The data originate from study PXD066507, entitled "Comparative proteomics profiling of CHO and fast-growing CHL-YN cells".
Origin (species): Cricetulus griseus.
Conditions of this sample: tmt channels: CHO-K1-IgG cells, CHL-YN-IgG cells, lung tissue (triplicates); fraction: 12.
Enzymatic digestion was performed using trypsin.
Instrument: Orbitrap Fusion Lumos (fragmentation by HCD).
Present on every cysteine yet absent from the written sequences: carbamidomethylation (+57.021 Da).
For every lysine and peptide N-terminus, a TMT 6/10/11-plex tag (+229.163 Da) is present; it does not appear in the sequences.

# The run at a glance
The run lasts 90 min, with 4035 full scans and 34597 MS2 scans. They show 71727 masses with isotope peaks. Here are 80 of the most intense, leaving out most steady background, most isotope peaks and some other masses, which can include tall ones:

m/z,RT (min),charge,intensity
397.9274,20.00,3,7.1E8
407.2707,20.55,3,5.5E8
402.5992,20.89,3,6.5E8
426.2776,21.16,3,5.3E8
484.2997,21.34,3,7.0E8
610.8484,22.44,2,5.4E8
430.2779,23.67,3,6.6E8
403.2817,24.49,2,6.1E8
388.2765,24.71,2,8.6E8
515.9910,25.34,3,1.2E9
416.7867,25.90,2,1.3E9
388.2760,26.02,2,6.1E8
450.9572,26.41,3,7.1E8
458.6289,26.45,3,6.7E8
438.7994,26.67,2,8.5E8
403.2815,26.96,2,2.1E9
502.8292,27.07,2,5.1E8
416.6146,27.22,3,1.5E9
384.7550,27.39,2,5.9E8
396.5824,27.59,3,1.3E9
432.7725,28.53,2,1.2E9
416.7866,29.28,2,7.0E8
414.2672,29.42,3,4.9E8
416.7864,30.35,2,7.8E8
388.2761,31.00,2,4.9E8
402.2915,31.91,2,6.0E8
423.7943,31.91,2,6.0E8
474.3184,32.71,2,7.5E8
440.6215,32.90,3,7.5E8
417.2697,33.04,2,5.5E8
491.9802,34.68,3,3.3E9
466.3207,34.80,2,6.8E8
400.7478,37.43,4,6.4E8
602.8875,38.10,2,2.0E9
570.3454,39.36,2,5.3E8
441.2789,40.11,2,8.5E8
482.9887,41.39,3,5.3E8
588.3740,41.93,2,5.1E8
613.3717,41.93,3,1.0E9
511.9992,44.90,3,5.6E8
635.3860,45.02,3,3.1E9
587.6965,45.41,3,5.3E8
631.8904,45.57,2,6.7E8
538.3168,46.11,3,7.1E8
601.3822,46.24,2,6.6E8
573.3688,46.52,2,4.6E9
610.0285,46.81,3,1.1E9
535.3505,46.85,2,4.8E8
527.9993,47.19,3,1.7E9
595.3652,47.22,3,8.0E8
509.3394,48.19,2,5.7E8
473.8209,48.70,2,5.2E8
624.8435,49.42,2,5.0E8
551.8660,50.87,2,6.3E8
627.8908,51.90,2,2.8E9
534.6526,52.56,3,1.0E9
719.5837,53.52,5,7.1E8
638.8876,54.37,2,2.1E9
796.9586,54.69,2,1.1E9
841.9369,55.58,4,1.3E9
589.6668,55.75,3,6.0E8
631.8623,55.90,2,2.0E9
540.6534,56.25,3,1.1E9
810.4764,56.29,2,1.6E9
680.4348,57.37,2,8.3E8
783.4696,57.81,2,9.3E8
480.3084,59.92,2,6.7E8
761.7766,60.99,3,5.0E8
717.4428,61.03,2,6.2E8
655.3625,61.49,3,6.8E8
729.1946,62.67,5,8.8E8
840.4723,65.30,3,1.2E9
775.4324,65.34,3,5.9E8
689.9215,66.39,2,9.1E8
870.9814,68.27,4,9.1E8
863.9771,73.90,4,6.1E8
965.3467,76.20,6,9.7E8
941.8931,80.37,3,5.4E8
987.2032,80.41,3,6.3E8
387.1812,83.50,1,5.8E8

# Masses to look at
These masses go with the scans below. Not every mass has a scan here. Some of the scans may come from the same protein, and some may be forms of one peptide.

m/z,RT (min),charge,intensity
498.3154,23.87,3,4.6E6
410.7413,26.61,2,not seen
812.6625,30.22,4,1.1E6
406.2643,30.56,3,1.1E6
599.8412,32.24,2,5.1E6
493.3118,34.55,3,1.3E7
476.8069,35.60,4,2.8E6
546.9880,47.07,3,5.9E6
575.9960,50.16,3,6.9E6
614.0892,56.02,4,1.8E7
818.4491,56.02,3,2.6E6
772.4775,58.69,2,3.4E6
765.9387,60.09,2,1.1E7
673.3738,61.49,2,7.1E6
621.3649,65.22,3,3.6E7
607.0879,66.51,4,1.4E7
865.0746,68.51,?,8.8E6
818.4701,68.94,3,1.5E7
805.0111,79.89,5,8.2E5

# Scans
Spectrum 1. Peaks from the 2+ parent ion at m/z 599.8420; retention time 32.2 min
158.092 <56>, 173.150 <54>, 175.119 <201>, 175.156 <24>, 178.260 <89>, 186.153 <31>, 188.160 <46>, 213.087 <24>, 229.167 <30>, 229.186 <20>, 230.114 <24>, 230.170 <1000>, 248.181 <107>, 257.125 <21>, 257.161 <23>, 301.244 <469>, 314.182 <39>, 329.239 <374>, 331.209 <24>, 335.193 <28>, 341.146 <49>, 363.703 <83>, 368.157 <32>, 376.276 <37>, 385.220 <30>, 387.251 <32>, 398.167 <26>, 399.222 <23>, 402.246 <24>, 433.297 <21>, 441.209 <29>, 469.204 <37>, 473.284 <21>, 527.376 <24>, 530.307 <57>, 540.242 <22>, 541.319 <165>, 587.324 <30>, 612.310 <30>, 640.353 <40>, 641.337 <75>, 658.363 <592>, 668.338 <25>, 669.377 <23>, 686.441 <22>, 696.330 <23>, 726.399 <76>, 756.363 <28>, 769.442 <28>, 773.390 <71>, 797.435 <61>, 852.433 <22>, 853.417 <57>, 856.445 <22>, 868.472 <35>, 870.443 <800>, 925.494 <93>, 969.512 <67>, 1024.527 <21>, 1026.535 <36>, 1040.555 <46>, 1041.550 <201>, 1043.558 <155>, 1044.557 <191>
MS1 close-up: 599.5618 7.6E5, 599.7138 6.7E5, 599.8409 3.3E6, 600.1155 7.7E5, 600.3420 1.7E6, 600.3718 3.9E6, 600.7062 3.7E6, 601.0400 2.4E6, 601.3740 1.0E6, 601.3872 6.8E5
Putative IDs:
#1 VPDQGAAGVR, probability 0.99
Source protein: Unconventional myosin-Ie isoform X2 (Myo1e, A0A9J7GXG6)
Ion assignments: 175.119 is y1, 331.209 is y3, 402.246 is y4, 473.284 is y5, 530.307 is y6, 658.363 is y7, 773.390 is y8, 870.443 is y9, 329.239 is b1, 541.319 is b3, 669.377 is b4, 726.399 is b5, 797.435 is b6, 868.472 is b7, 925.494 is b8, 158.092 is y1-17, 257.161 is y2-17, 314.182 is y3-17, 385.220 is y4-17, 641.337 is y7-17, 756.363 is y8-17, 852.433 is y9-18, 853.417 is y9-17, 301.244 is a1, 769.442 is a6, 213.087 is int(PD), 257.125 is int(QGA), 341.146 is int(PDQ), 398.167 is int(PDQG), 469.204 is int(PDQGA), 540.242 is int(PDQGAA), 230.170 is intact tag

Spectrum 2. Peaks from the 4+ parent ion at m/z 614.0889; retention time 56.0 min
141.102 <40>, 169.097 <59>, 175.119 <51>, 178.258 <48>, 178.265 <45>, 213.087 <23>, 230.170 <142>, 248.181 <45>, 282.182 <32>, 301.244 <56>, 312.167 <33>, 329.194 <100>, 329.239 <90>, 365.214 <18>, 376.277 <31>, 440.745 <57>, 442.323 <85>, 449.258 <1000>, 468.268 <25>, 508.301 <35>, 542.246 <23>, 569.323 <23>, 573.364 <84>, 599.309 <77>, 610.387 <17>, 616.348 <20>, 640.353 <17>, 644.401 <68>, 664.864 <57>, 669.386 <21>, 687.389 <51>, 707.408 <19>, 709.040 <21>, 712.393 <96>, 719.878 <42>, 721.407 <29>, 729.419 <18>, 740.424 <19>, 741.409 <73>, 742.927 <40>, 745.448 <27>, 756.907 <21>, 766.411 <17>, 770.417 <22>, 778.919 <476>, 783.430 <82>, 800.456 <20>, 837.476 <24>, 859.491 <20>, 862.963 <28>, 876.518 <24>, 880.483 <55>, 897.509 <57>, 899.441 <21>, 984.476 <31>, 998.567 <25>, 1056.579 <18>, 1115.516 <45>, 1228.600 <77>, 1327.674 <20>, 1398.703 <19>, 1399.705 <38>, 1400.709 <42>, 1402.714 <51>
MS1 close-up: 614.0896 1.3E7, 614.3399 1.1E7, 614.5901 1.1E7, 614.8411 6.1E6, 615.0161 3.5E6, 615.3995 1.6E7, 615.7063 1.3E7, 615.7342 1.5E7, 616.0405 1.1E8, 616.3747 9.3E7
Putative IDs:
#1 VLMATNRPDTLDPALMRPGR, probability 0.99
Source protein: 26S proteasome regulatory subunit 7 (Psmc2, A0A8C2MQN7)
Ion assignments: 175.119 is y1, 329.194 is y3, 729.419 is y6, 365.214 is y6^2, 800.456 is y7, 897.509 is y8, 449.258 is y8^2, 719.878 is y13^2, 329.239 is b1, 442.323 is b2, 573.364 is b3, 644.401 is b4, 745.448 is b5, 859.491 is b6, 508.301 is b7^2, 664.864 is b10^2, 721.407 is b11^2, 778.919 is b12^2, 862.963 is b14^2, 741.409 is b18^3, 312.167 is y3-17, 468.268 is y4-17, 599.309 is y5-17, 712.393 is y6-17, 783.430 is y7-17, 880.483 is y8-17, 440.745 is y8-17^2, 998.567 is b7-17, 301.244 is a1, 141.102 is int(PA-28), 169.097 is int(PA), 213.087 is int(PD), 282.182 is int(PAL), 542.246 is int(PDTLD), 569.323 is int(PALMR), 230.170 is intact tag

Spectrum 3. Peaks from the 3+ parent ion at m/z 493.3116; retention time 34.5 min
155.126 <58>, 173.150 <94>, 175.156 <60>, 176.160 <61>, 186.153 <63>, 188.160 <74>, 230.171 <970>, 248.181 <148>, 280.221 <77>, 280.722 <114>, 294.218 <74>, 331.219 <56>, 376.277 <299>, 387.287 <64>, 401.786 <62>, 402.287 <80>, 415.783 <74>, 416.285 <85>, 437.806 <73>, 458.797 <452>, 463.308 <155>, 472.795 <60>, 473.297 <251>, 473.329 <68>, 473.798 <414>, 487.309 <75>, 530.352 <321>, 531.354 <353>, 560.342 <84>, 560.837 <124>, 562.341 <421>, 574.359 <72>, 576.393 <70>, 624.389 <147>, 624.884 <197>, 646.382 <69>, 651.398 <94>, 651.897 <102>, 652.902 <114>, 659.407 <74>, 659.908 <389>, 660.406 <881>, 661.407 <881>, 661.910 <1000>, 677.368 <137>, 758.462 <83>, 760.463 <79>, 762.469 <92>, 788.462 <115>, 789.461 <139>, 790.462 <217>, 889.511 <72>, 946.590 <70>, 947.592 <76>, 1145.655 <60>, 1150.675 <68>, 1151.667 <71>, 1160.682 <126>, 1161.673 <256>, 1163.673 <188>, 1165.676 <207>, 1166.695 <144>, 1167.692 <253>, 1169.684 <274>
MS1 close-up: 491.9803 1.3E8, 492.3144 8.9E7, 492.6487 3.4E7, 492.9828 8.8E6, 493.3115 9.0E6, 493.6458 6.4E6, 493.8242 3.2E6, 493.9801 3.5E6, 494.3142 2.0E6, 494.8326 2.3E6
Putative IDs:
#1 TKLDGEK, probability 0.90
Source protein: Methionine adenosyltransferase 2 subunit beta (I79_007221, G3H9Y8)
Ion assignments: 376.277 is y1, 562.341 is y3, 677.368 is y4, 574.359 is y6^2, 331.219 is b1, 458.797 is b4^2, 487.309 is b5^2, 230.171 is intact tag

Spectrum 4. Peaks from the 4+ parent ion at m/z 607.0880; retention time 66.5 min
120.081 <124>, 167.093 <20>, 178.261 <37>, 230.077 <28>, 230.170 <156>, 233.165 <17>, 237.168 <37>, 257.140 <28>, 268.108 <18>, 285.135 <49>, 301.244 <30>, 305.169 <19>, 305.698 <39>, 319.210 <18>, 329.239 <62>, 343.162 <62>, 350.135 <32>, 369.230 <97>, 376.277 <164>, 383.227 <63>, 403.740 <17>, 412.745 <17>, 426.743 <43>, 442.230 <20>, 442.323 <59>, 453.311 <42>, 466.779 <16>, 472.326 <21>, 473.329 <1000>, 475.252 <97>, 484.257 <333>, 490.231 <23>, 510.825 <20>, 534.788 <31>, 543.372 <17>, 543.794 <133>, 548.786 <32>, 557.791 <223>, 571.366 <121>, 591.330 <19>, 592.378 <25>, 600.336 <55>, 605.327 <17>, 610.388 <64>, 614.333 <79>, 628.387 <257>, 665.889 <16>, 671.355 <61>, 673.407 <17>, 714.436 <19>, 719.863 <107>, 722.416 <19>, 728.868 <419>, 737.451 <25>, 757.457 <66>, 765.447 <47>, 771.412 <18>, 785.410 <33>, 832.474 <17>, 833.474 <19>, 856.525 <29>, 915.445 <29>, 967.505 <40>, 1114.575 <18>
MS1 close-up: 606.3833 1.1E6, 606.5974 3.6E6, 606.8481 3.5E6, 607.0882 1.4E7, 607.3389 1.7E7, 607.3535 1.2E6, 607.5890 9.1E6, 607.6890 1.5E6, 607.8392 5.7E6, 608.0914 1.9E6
Putative IDs:
#1 VLEGHSDFINDLVFHPK, probability 0.99
Source protein: Nucleoporin Nup37 (Nup37, G3H675)
Ion assignments: 376.277 is y1, 473.329 is y2, 237.168 is y2^2, 610.388 is y3, 305.698 is y3^2, 757.457 is y4, 856.525 is y5, 329.239 is b1, 442.323 is b2, 571.366 is b3, 628.387 is b4, 765.447 is b5, 383.227 is b5^2, 426.743 is b6^2, 967.505 is b7, 484.257 is b7^2, 1114.575 is b8, 557.791 is b8^2, 614.333 is b9^2, 671.355 is b10^2, 728.868 is b11^2, 785.410 is b12^2, 592.378 is y3-18, 591.330 is y8-17^2, 475.252 is b7-18^2, 548.786 is b8-18^2, 605.327 is b9-18^2, 719.863 is b11-18^2, 301.244 is a1, 543.372 is a3, 737.451 is a5, 230.077 is int(ND), 257.140 is int(FH-28), 285.135 is int(FH), 343.162 is int(IND), 350.135 is int(SDF), 442.230 is int(NDLV), 490.231 is int(DFIN), 120.081 is immonium F, 230.170 is intact tag

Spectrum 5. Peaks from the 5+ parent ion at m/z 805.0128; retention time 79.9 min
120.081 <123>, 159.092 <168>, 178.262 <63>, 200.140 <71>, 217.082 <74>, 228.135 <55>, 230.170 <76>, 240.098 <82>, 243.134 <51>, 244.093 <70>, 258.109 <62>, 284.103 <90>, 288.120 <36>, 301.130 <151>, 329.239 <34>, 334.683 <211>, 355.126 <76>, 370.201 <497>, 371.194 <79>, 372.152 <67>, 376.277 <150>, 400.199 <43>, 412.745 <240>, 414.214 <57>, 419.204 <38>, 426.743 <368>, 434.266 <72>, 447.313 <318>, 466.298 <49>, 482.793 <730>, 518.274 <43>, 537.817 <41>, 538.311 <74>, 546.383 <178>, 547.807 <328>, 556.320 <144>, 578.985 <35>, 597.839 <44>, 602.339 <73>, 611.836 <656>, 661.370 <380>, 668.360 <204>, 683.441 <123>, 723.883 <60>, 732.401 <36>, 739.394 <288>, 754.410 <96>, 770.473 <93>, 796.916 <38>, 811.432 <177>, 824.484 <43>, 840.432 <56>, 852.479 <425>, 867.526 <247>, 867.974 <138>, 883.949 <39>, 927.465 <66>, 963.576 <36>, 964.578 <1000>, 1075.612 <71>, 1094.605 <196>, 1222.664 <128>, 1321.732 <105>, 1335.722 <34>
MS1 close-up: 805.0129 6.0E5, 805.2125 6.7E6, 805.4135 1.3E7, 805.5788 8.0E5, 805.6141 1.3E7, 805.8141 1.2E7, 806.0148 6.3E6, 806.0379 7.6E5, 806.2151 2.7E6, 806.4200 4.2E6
Putative IDs: none found
Seems to contain ions of: VHSDAILEQVWNIFSEASSSEQDQQPPSHVAK/5 at m/z 805.21, with 376.277 is y1, 447.313 is y2, 466.298 is b2, 546.383 is y3, 668.360 is b4, 683.441 is y4, 739.394 is b5, 770.473 is y5, 852.479 is b6, 867.526 is y6, 964.578 is y7, 1094.605 is b8, 1222.664 is b9, 1321.732 is b10, 1335.722 is y10

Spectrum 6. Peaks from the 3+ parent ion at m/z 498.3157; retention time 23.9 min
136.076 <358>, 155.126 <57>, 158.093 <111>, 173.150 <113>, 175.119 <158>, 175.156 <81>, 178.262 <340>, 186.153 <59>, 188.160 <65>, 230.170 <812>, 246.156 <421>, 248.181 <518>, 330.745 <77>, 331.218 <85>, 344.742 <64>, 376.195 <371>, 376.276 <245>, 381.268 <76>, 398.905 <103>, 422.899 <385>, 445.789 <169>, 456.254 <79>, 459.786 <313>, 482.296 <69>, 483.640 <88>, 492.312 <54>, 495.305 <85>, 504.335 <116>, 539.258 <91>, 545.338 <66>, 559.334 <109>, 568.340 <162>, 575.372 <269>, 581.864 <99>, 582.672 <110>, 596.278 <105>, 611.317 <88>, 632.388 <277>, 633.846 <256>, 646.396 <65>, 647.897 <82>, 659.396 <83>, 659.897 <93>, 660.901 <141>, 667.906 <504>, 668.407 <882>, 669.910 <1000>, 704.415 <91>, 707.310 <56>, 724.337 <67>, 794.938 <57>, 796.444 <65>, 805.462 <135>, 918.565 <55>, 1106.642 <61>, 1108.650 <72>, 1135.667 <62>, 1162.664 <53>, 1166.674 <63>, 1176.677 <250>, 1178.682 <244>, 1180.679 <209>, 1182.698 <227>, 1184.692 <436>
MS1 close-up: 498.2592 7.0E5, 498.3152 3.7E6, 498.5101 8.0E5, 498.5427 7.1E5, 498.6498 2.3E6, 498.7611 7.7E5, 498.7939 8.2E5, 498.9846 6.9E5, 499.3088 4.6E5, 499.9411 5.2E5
Putative IDs:
#1 TKTEAQK, probability 0.85
Source protein: RNA-binding protein 27 (Rbm27, A0A9J7FB68)
Ion assignments: 376.276 is y1, 504.335 is y2, 575.372 is y3, 704.415 is y4, 805.462 is y5, 581.864 is y6^2, 331.218 is b1, 344.742 is b2^2, 918.565 is b4, 459.786 is b4^2, 495.305 is b5^2, 559.334 is b6^2, 492.312 is precursor-18^3, 230.170 is intact tag

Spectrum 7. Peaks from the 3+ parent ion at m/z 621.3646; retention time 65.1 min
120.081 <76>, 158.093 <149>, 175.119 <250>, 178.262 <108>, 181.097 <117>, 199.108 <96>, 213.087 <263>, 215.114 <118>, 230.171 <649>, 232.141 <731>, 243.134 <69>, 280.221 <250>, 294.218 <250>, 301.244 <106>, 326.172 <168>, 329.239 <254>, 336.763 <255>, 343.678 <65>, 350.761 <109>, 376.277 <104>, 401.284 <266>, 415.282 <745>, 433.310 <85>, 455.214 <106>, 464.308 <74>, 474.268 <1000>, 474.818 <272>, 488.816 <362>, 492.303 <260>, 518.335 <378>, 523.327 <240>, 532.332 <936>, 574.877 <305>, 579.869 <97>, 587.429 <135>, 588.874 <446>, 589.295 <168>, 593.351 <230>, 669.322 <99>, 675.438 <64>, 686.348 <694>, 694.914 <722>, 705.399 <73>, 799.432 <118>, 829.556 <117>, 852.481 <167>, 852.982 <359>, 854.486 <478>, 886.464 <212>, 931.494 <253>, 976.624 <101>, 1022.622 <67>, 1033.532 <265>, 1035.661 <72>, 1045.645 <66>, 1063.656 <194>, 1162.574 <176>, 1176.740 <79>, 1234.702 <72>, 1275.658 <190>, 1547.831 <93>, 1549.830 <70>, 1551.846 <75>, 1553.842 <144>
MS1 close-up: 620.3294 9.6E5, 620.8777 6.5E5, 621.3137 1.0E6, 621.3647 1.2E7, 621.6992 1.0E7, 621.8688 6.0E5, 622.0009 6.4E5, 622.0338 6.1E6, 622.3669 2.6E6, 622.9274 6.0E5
Putative IDs:
#1 KIEFSLPDLEGR, probability 0.99
Source protein: 26S proteasome regulatory subunit 7 (Psmc2, A0A8C2MQN7)
Ion assignments: 175.119 is y1, 232.141 is y2, 181.097 is y3^2, 474.268 is y4, 589.295 is y5, 686.348 is y6, 343.678 is y6^2, 799.432 is y7, 886.464 is y8, 1033.532 is y9, 1162.574 is y10, 1275.658 is y11, 587.429 is b1, 294.218 is b1^2, 350.761 is b2^2, 829.556 is b3, 415.282 is b3^2, 976.624 is b4, 488.816 is b4^2, 1063.656 is b5, 532.332 is b5^2, 1176.740 is b6, 588.874 is b6^2, 694.914 is b8^2, 158.093 is y1-17, 215.114 is y2-17, 669.322 is y6-17, 1045.645 is b5-18, 523.327 is b5-18^2, 579.869 is b6-18^2, 1035.661 is a5, 213.087 is int(PD), 243.134 is int(IE), 326.172 is int(LPD), 455.214 is int(PDLE), 120.081 is immonium F, 230.171 is intact tag

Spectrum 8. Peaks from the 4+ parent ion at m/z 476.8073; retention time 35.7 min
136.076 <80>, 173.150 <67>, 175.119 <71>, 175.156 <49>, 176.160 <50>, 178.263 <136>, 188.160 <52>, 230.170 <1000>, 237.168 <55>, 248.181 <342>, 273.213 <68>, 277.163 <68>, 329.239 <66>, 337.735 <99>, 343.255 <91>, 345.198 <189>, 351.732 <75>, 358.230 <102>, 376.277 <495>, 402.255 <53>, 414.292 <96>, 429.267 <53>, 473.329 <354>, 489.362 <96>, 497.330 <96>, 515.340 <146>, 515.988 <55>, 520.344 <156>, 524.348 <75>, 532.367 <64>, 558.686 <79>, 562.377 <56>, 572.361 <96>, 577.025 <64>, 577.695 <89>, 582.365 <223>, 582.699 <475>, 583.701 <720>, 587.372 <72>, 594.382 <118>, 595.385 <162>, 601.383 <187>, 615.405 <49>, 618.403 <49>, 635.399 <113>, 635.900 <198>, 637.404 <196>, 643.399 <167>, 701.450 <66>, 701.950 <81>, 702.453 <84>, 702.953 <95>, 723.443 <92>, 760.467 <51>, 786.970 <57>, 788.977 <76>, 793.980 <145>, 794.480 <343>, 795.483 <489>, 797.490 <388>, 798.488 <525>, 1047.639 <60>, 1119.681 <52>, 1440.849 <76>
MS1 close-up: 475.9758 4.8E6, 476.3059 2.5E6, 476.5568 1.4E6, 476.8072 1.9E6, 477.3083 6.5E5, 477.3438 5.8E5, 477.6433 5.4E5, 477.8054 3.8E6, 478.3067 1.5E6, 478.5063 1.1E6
Putative IDs:
#1 DKPEKELK via the M+1 peak, probability 0.99
Source protein: RNA-binding protein 27 (Rbm27, A0A9J7FB68)
Ion assignments: 376.277 is y1, 489.362 is y2, 618.403 is y3, 601.383 is y6^2, 520.344 is y7^3, 345.198 is b1, 702.453 is b2, 351.732 is b2^2, 230.170 is intact tag

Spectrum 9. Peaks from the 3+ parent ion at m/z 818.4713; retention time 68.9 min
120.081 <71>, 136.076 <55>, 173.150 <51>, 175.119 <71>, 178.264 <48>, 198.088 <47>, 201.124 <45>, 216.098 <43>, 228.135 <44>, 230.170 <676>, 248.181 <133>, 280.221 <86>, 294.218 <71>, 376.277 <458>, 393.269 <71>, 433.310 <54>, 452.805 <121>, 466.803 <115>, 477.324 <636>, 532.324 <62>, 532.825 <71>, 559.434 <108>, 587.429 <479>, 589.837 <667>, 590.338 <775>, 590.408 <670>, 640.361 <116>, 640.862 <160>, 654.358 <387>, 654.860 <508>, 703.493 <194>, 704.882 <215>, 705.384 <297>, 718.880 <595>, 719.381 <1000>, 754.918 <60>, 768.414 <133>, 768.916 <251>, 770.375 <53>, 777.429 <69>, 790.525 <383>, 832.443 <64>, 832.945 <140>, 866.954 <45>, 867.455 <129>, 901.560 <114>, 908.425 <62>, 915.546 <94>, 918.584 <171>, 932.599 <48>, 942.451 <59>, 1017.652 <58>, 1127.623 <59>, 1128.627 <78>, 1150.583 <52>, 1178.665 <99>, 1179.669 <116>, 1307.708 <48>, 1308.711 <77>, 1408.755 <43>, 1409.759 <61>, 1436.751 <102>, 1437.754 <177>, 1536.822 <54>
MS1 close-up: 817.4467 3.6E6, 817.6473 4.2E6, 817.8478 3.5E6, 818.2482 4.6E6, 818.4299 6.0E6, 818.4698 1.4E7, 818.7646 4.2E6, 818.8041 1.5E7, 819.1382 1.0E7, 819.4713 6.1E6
Putative IDs:
#1 KPTFMDEEVQSILTK, probability 0.99
Source protein: 28S ribosomal protein S22, mitochondrial (Mrps22, G3GSW2)
Ion assignments: 376.277 is y1, 477.324 is y2, 590.408 is y3, 703.493 is y4, 790.525 is y5, 918.584 is y6, 1017.652 is y7, 587.429 is b1, 294.218 is b1^2, 393.269 is b3^2, 932.599 is b4, 466.803 is b4^2, 532.324 is b5^2, 1178.665 is b6, 589.837 is b6^2, 1307.708 is b7, 654.358 is b7^2, 1436.751 is b8, 718.880 is b8^2, 768.414 is b9^2, 832.443 is b10^2, 901.560 is y6-17, 866.954 is b11-18^2, 559.434 is a1, 1408.755 is a8, 198.088 is int(QS-18), 201.124 is int(SI), 216.098 is int(QS), 228.135 is int(VQ), 120.081 is immonium F, 230.170 is intact tag, 532.825 is b5^2+i, 590.338 is b6^2+i, 654.860 is b7^2+i, 719.381 is b8^2+i, 1179.669 is b6+i, 1409.759 is a8+i, 1437.754 is b8+i

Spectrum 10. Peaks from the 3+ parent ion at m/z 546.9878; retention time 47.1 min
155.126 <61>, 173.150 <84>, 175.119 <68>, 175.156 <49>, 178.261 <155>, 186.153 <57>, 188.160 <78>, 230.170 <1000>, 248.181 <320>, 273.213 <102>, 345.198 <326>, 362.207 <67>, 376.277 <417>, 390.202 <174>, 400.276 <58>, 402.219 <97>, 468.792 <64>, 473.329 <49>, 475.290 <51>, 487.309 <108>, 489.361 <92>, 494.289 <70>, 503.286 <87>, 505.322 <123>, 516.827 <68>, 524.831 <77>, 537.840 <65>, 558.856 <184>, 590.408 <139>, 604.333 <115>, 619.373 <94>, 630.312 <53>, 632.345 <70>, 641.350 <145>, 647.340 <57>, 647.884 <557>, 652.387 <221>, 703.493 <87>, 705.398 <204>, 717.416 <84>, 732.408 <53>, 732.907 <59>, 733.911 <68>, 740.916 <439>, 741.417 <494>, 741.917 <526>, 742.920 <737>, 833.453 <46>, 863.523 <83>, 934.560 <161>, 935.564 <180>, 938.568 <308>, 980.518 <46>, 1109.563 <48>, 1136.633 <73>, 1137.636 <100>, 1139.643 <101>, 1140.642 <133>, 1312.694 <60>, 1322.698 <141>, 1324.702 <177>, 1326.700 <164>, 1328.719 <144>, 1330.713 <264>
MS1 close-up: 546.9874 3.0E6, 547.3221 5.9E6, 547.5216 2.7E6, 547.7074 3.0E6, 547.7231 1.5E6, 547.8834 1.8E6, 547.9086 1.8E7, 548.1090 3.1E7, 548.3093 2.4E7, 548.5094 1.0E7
Putative IDs:
#1 DGPMKFEK, probability 0.99
Source protein: LSM14A mRNA processing body assembly factor (Lsm14a, A0A8C2M6C1)
Ion assignments: 376.277 is y1, 505.322 is y2, 652.387 is y3, 619.373 is y6^2, 647.884 is y7^2, 345.198 is b1, 402.219 is b2, 630.312 is b4, 494.289 is b5^2, 632.345 is b7^2, 487.309 is y2-18, 230.170 is intact tag

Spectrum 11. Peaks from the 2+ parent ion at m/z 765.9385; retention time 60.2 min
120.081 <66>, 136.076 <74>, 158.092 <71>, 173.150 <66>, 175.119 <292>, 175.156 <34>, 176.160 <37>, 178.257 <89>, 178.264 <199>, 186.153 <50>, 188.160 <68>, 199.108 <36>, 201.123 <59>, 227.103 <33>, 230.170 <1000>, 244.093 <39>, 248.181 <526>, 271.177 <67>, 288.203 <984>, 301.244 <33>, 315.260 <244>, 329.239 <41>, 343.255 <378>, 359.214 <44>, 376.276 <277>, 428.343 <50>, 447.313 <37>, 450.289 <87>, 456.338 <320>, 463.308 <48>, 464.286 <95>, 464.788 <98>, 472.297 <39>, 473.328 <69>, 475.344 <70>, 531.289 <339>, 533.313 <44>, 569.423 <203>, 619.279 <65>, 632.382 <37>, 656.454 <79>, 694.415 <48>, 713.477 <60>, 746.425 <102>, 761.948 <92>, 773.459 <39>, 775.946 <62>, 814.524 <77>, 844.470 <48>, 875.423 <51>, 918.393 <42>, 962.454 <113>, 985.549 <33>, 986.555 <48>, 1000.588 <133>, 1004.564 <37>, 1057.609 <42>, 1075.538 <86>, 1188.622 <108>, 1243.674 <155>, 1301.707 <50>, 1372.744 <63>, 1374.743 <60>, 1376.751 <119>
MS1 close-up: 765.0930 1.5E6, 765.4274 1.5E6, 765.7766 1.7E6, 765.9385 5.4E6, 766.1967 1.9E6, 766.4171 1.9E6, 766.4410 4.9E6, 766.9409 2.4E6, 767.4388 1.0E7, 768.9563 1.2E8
Putative IDs:
#1 LLLSGTADGADLR, probability 0.99
Source protein: Ankyrin repeat domain-containing protein 17 (Ankrd17, A0A8C2MEW3)
Ion assignments: 175.119 is y1, 288.203 is y2, 531.289 is y5, 875.423 is y9, 962.454 is y10, 1075.538 is y11, 1188.622 is y12, 343.255 is b1, 456.338 is b2, 569.423 is b3, 656.454 is b4, 713.477 is b5, 814.524 is b6, 1000.588 is b8, 1057.609 is b9, 1243.674 is b11, 158.092 is y1-17, 271.177 is y2-17, 315.260 is a1, 428.343 is a2, 201.123 is int(LS), 244.093 is int(ADG), 230.170 is intact tag

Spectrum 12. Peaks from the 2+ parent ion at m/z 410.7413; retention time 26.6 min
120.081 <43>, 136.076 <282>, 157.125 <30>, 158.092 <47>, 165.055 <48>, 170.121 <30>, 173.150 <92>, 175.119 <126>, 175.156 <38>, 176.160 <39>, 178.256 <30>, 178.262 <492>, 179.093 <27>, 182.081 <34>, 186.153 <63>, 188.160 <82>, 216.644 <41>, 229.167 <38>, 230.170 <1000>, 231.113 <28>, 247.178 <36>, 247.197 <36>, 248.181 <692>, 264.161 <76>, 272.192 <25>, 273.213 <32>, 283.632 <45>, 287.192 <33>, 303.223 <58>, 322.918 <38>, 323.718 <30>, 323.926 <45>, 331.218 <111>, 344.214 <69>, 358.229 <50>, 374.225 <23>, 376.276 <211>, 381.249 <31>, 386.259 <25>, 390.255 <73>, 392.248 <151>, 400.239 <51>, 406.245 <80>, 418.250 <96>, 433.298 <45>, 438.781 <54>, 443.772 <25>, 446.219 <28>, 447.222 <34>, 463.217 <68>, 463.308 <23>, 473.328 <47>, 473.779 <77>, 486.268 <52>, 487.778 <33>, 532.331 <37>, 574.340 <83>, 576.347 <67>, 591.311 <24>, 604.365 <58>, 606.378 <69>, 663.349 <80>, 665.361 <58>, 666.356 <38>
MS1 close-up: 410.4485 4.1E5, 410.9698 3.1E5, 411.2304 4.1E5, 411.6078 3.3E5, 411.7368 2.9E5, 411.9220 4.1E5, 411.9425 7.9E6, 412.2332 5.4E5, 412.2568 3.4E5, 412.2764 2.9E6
Putative IDs: no confident match

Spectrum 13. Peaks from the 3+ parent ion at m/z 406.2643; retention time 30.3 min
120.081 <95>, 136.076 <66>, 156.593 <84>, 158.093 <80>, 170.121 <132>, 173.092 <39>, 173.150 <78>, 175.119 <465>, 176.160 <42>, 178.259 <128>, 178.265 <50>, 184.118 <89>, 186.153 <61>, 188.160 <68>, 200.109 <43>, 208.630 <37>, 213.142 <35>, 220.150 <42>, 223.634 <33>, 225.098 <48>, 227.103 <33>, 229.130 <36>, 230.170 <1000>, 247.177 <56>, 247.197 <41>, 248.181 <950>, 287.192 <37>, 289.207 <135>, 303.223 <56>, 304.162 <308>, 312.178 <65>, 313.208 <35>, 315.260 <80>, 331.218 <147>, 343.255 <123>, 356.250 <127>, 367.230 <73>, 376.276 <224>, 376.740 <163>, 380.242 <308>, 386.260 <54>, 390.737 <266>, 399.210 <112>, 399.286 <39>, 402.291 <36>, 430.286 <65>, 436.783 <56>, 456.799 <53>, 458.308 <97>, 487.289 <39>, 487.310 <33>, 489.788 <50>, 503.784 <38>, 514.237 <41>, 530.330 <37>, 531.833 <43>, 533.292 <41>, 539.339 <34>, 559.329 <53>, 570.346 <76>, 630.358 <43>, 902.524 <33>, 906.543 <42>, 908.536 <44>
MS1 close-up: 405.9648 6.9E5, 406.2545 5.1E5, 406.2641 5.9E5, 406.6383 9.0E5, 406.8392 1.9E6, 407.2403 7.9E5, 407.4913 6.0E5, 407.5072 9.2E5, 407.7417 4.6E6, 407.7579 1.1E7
Putative IDs:
#1 KGDIVAR, probability 0.55
Source protein: Serine/threonine-protein kinase N2 (H671_1g3263, A0A061ILT0), if the peptide is right
Ion assignments: 175.119 is y1, 458.308 is y4, 630.358 is y6, 380.242 is b3^2, 436.783 is b4^2, 158.093 is y1-17, 229.130 is y2-17, 230.170 is intact tag

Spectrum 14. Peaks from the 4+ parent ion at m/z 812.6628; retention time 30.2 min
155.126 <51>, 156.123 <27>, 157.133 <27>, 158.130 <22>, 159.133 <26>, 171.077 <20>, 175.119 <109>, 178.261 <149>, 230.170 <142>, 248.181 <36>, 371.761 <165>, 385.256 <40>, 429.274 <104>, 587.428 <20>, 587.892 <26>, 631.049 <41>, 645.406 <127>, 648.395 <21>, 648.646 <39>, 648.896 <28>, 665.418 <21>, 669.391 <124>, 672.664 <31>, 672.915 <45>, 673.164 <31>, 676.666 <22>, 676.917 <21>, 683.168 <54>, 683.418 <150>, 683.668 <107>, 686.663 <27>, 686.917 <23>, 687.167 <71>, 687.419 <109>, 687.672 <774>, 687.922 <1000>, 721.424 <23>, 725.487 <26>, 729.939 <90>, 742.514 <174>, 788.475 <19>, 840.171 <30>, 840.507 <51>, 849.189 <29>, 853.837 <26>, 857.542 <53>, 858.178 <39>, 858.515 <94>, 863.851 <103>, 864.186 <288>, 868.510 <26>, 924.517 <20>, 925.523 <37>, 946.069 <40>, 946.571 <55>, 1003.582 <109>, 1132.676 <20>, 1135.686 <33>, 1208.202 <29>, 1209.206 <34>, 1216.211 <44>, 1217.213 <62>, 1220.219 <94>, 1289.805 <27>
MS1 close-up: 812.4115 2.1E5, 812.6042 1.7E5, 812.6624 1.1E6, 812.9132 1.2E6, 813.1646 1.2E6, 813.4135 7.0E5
Putative IDs: unassigned

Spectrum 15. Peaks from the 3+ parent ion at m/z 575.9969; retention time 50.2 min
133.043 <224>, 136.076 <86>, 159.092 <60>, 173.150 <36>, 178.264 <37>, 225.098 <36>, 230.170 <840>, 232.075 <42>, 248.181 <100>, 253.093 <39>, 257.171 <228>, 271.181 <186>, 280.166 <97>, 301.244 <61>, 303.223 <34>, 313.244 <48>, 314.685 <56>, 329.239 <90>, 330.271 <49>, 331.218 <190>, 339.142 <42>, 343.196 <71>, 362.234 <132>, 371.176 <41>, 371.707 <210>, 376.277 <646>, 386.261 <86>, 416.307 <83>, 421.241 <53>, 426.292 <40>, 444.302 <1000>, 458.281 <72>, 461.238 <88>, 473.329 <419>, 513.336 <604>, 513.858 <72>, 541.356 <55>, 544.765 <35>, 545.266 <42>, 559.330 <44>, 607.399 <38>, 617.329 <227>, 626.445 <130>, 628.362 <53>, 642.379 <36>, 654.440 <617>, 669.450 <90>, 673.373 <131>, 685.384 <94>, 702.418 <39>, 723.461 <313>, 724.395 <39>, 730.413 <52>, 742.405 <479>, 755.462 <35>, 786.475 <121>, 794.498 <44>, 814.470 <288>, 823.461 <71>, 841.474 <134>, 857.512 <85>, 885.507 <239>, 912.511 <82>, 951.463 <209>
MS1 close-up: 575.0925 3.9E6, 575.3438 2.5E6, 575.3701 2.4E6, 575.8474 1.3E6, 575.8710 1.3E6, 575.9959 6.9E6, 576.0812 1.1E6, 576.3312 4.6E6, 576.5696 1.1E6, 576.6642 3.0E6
Putative IDs:
#1 TLPLCAVGGDHK, probability 0.99
Source protein: Nucleoporin Nup37 (Nup37, G3H675)
Ion assignments: 376.277 is y1, 513.336 is y2, 257.171 is y2^2, 628.362 is y3, 314.685 is y3^2, 685.384 is y4, 343.196 is y4^2, 742.405 is y5, 371.707 is y5^2, 841.474 is y6, 421.241 is y6^2, 912.511 is y7, 331.218 is b1, 444.302 is b2, 541.356 is b3, 654.440 is b4, 814.470 is b5, 885.507 is b6, 724.395 is y5-18, 823.461 is y6-18, 426.292 is b2-18, 303.223 is a1, 416.307 is a2, 626.445 is a4, 786.475 is a5, 857.512 is a6, 225.098 is int(DH-28), 232.075 is int(CA), 253.093 is int(DH), 371.176 is int(PLC), 133.043 is immonium C(cam), 230.170 is intact tag
Likely interfering peptide: ACVGLPPQNHMLLEHK/4 at m/z 576.32, with 461.238 is b2, 617.329 is b4, 642.379 is y3, 730.413 is b5, 755.462 is y4

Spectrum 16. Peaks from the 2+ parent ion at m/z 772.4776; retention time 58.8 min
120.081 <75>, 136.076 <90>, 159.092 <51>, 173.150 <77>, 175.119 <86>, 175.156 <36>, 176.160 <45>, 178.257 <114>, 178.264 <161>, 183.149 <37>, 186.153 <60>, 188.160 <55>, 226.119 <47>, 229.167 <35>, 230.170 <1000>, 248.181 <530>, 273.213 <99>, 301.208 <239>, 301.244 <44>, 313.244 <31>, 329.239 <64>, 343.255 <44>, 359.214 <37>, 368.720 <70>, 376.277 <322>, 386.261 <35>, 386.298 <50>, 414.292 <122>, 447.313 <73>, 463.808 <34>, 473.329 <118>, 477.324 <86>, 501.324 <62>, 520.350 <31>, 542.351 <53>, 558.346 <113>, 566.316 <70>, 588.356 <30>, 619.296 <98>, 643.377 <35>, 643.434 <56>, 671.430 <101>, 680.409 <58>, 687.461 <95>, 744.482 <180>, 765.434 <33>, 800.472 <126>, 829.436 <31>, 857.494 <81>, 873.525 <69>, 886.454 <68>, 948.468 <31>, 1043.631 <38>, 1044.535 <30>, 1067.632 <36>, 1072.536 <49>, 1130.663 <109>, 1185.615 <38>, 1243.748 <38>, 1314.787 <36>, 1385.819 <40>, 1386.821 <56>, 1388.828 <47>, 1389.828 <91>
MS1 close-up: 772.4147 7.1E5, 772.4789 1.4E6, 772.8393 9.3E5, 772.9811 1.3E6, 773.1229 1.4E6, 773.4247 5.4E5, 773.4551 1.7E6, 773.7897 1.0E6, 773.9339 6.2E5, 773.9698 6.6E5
Putative IDs:
#1 AISGLEGPLTK, probability 0.99
Source protein: RNA-binding protein 27 (Rbm27, A0A9J7FB68)
Ion assignments: 376.277 is y1, 477.324 is y2, 687.461 is y4, 744.482 is y5, 873.525 is y6, 1043.631 is y8, 1130.663 is y9, 1243.748 is y10, 301.208 is b1, 414.292 is b2, 501.324 is b3, 558.346 is b4, 671.430 is b5, 800.472 is b6, 857.494 is b7, 1067.632 is b9, 273.213 is a1, 386.298 is a2, 473.329 is a3, 643.434 is a5, 230.170 is intact tag

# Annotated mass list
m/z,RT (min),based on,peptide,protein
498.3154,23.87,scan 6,TKTEAQK,Rbm27
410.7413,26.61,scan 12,unlabelled,-
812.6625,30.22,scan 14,unlabelled,-
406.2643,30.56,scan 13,KGDIVAR (uncertain),"Serine/threonine-protein kinase N2 (A0A061ILT0), if the peptide is right"
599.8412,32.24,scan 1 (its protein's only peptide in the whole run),VPDQGAAGVR,Myo1e (rests on one peptide)
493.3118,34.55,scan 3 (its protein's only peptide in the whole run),TKLDGEK,Methionine adenosyltransferase 2 subunit beta (G3H9Y8) (rests on one peptide)
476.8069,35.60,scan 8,DKPEKELK via the M+1 peak,Rbm27
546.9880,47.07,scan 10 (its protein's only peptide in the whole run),DGPMKFEK,Lsm14a (rests on one peptide)
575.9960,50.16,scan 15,TLPLCAVGGDHK,Nup37
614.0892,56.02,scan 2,VLMATNRPDTLDPALMRPGR,Psmc2
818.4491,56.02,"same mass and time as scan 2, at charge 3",VLMATNRPDTLDPALMRPGR,Psmc2
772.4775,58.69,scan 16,AISGLEGPLTK,Rbm27
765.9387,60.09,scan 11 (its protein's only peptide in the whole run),LLLSGTADGADLR,Ankrd17 (rests on one peptide)
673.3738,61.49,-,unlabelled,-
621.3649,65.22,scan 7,KIEFSLPDLEGR,Psmc2
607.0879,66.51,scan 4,VLEGHSDFINDLVFHPK,Nup37
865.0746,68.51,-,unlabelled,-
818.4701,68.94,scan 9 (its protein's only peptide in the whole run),KPTFMDEEVQSILTK,Mrps22 (rests on one peptide)
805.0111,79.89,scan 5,unlabelled,-

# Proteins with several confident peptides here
- Scans 2 and 7: 2 peptides of 26S proteasome regulatory subunit 7 (Psmc2, A0A8C2MQN7). These scans cover residues 317-336 and 340-351 of its 433 residues.
- Scans 4 and 15: 2 peptides of Nucleoporin Nup37 (Nup37, G3H675). These scans cover residues 119-135 and 307-318 of its 326 residues.
- Scans 6, 8 and 16: 3 peptides of RNA-binding protein 27 (Rbm27, A0A9J7FB68). These scans cover residues 39-46, 564-574 and 894-900 of its 1059 residues.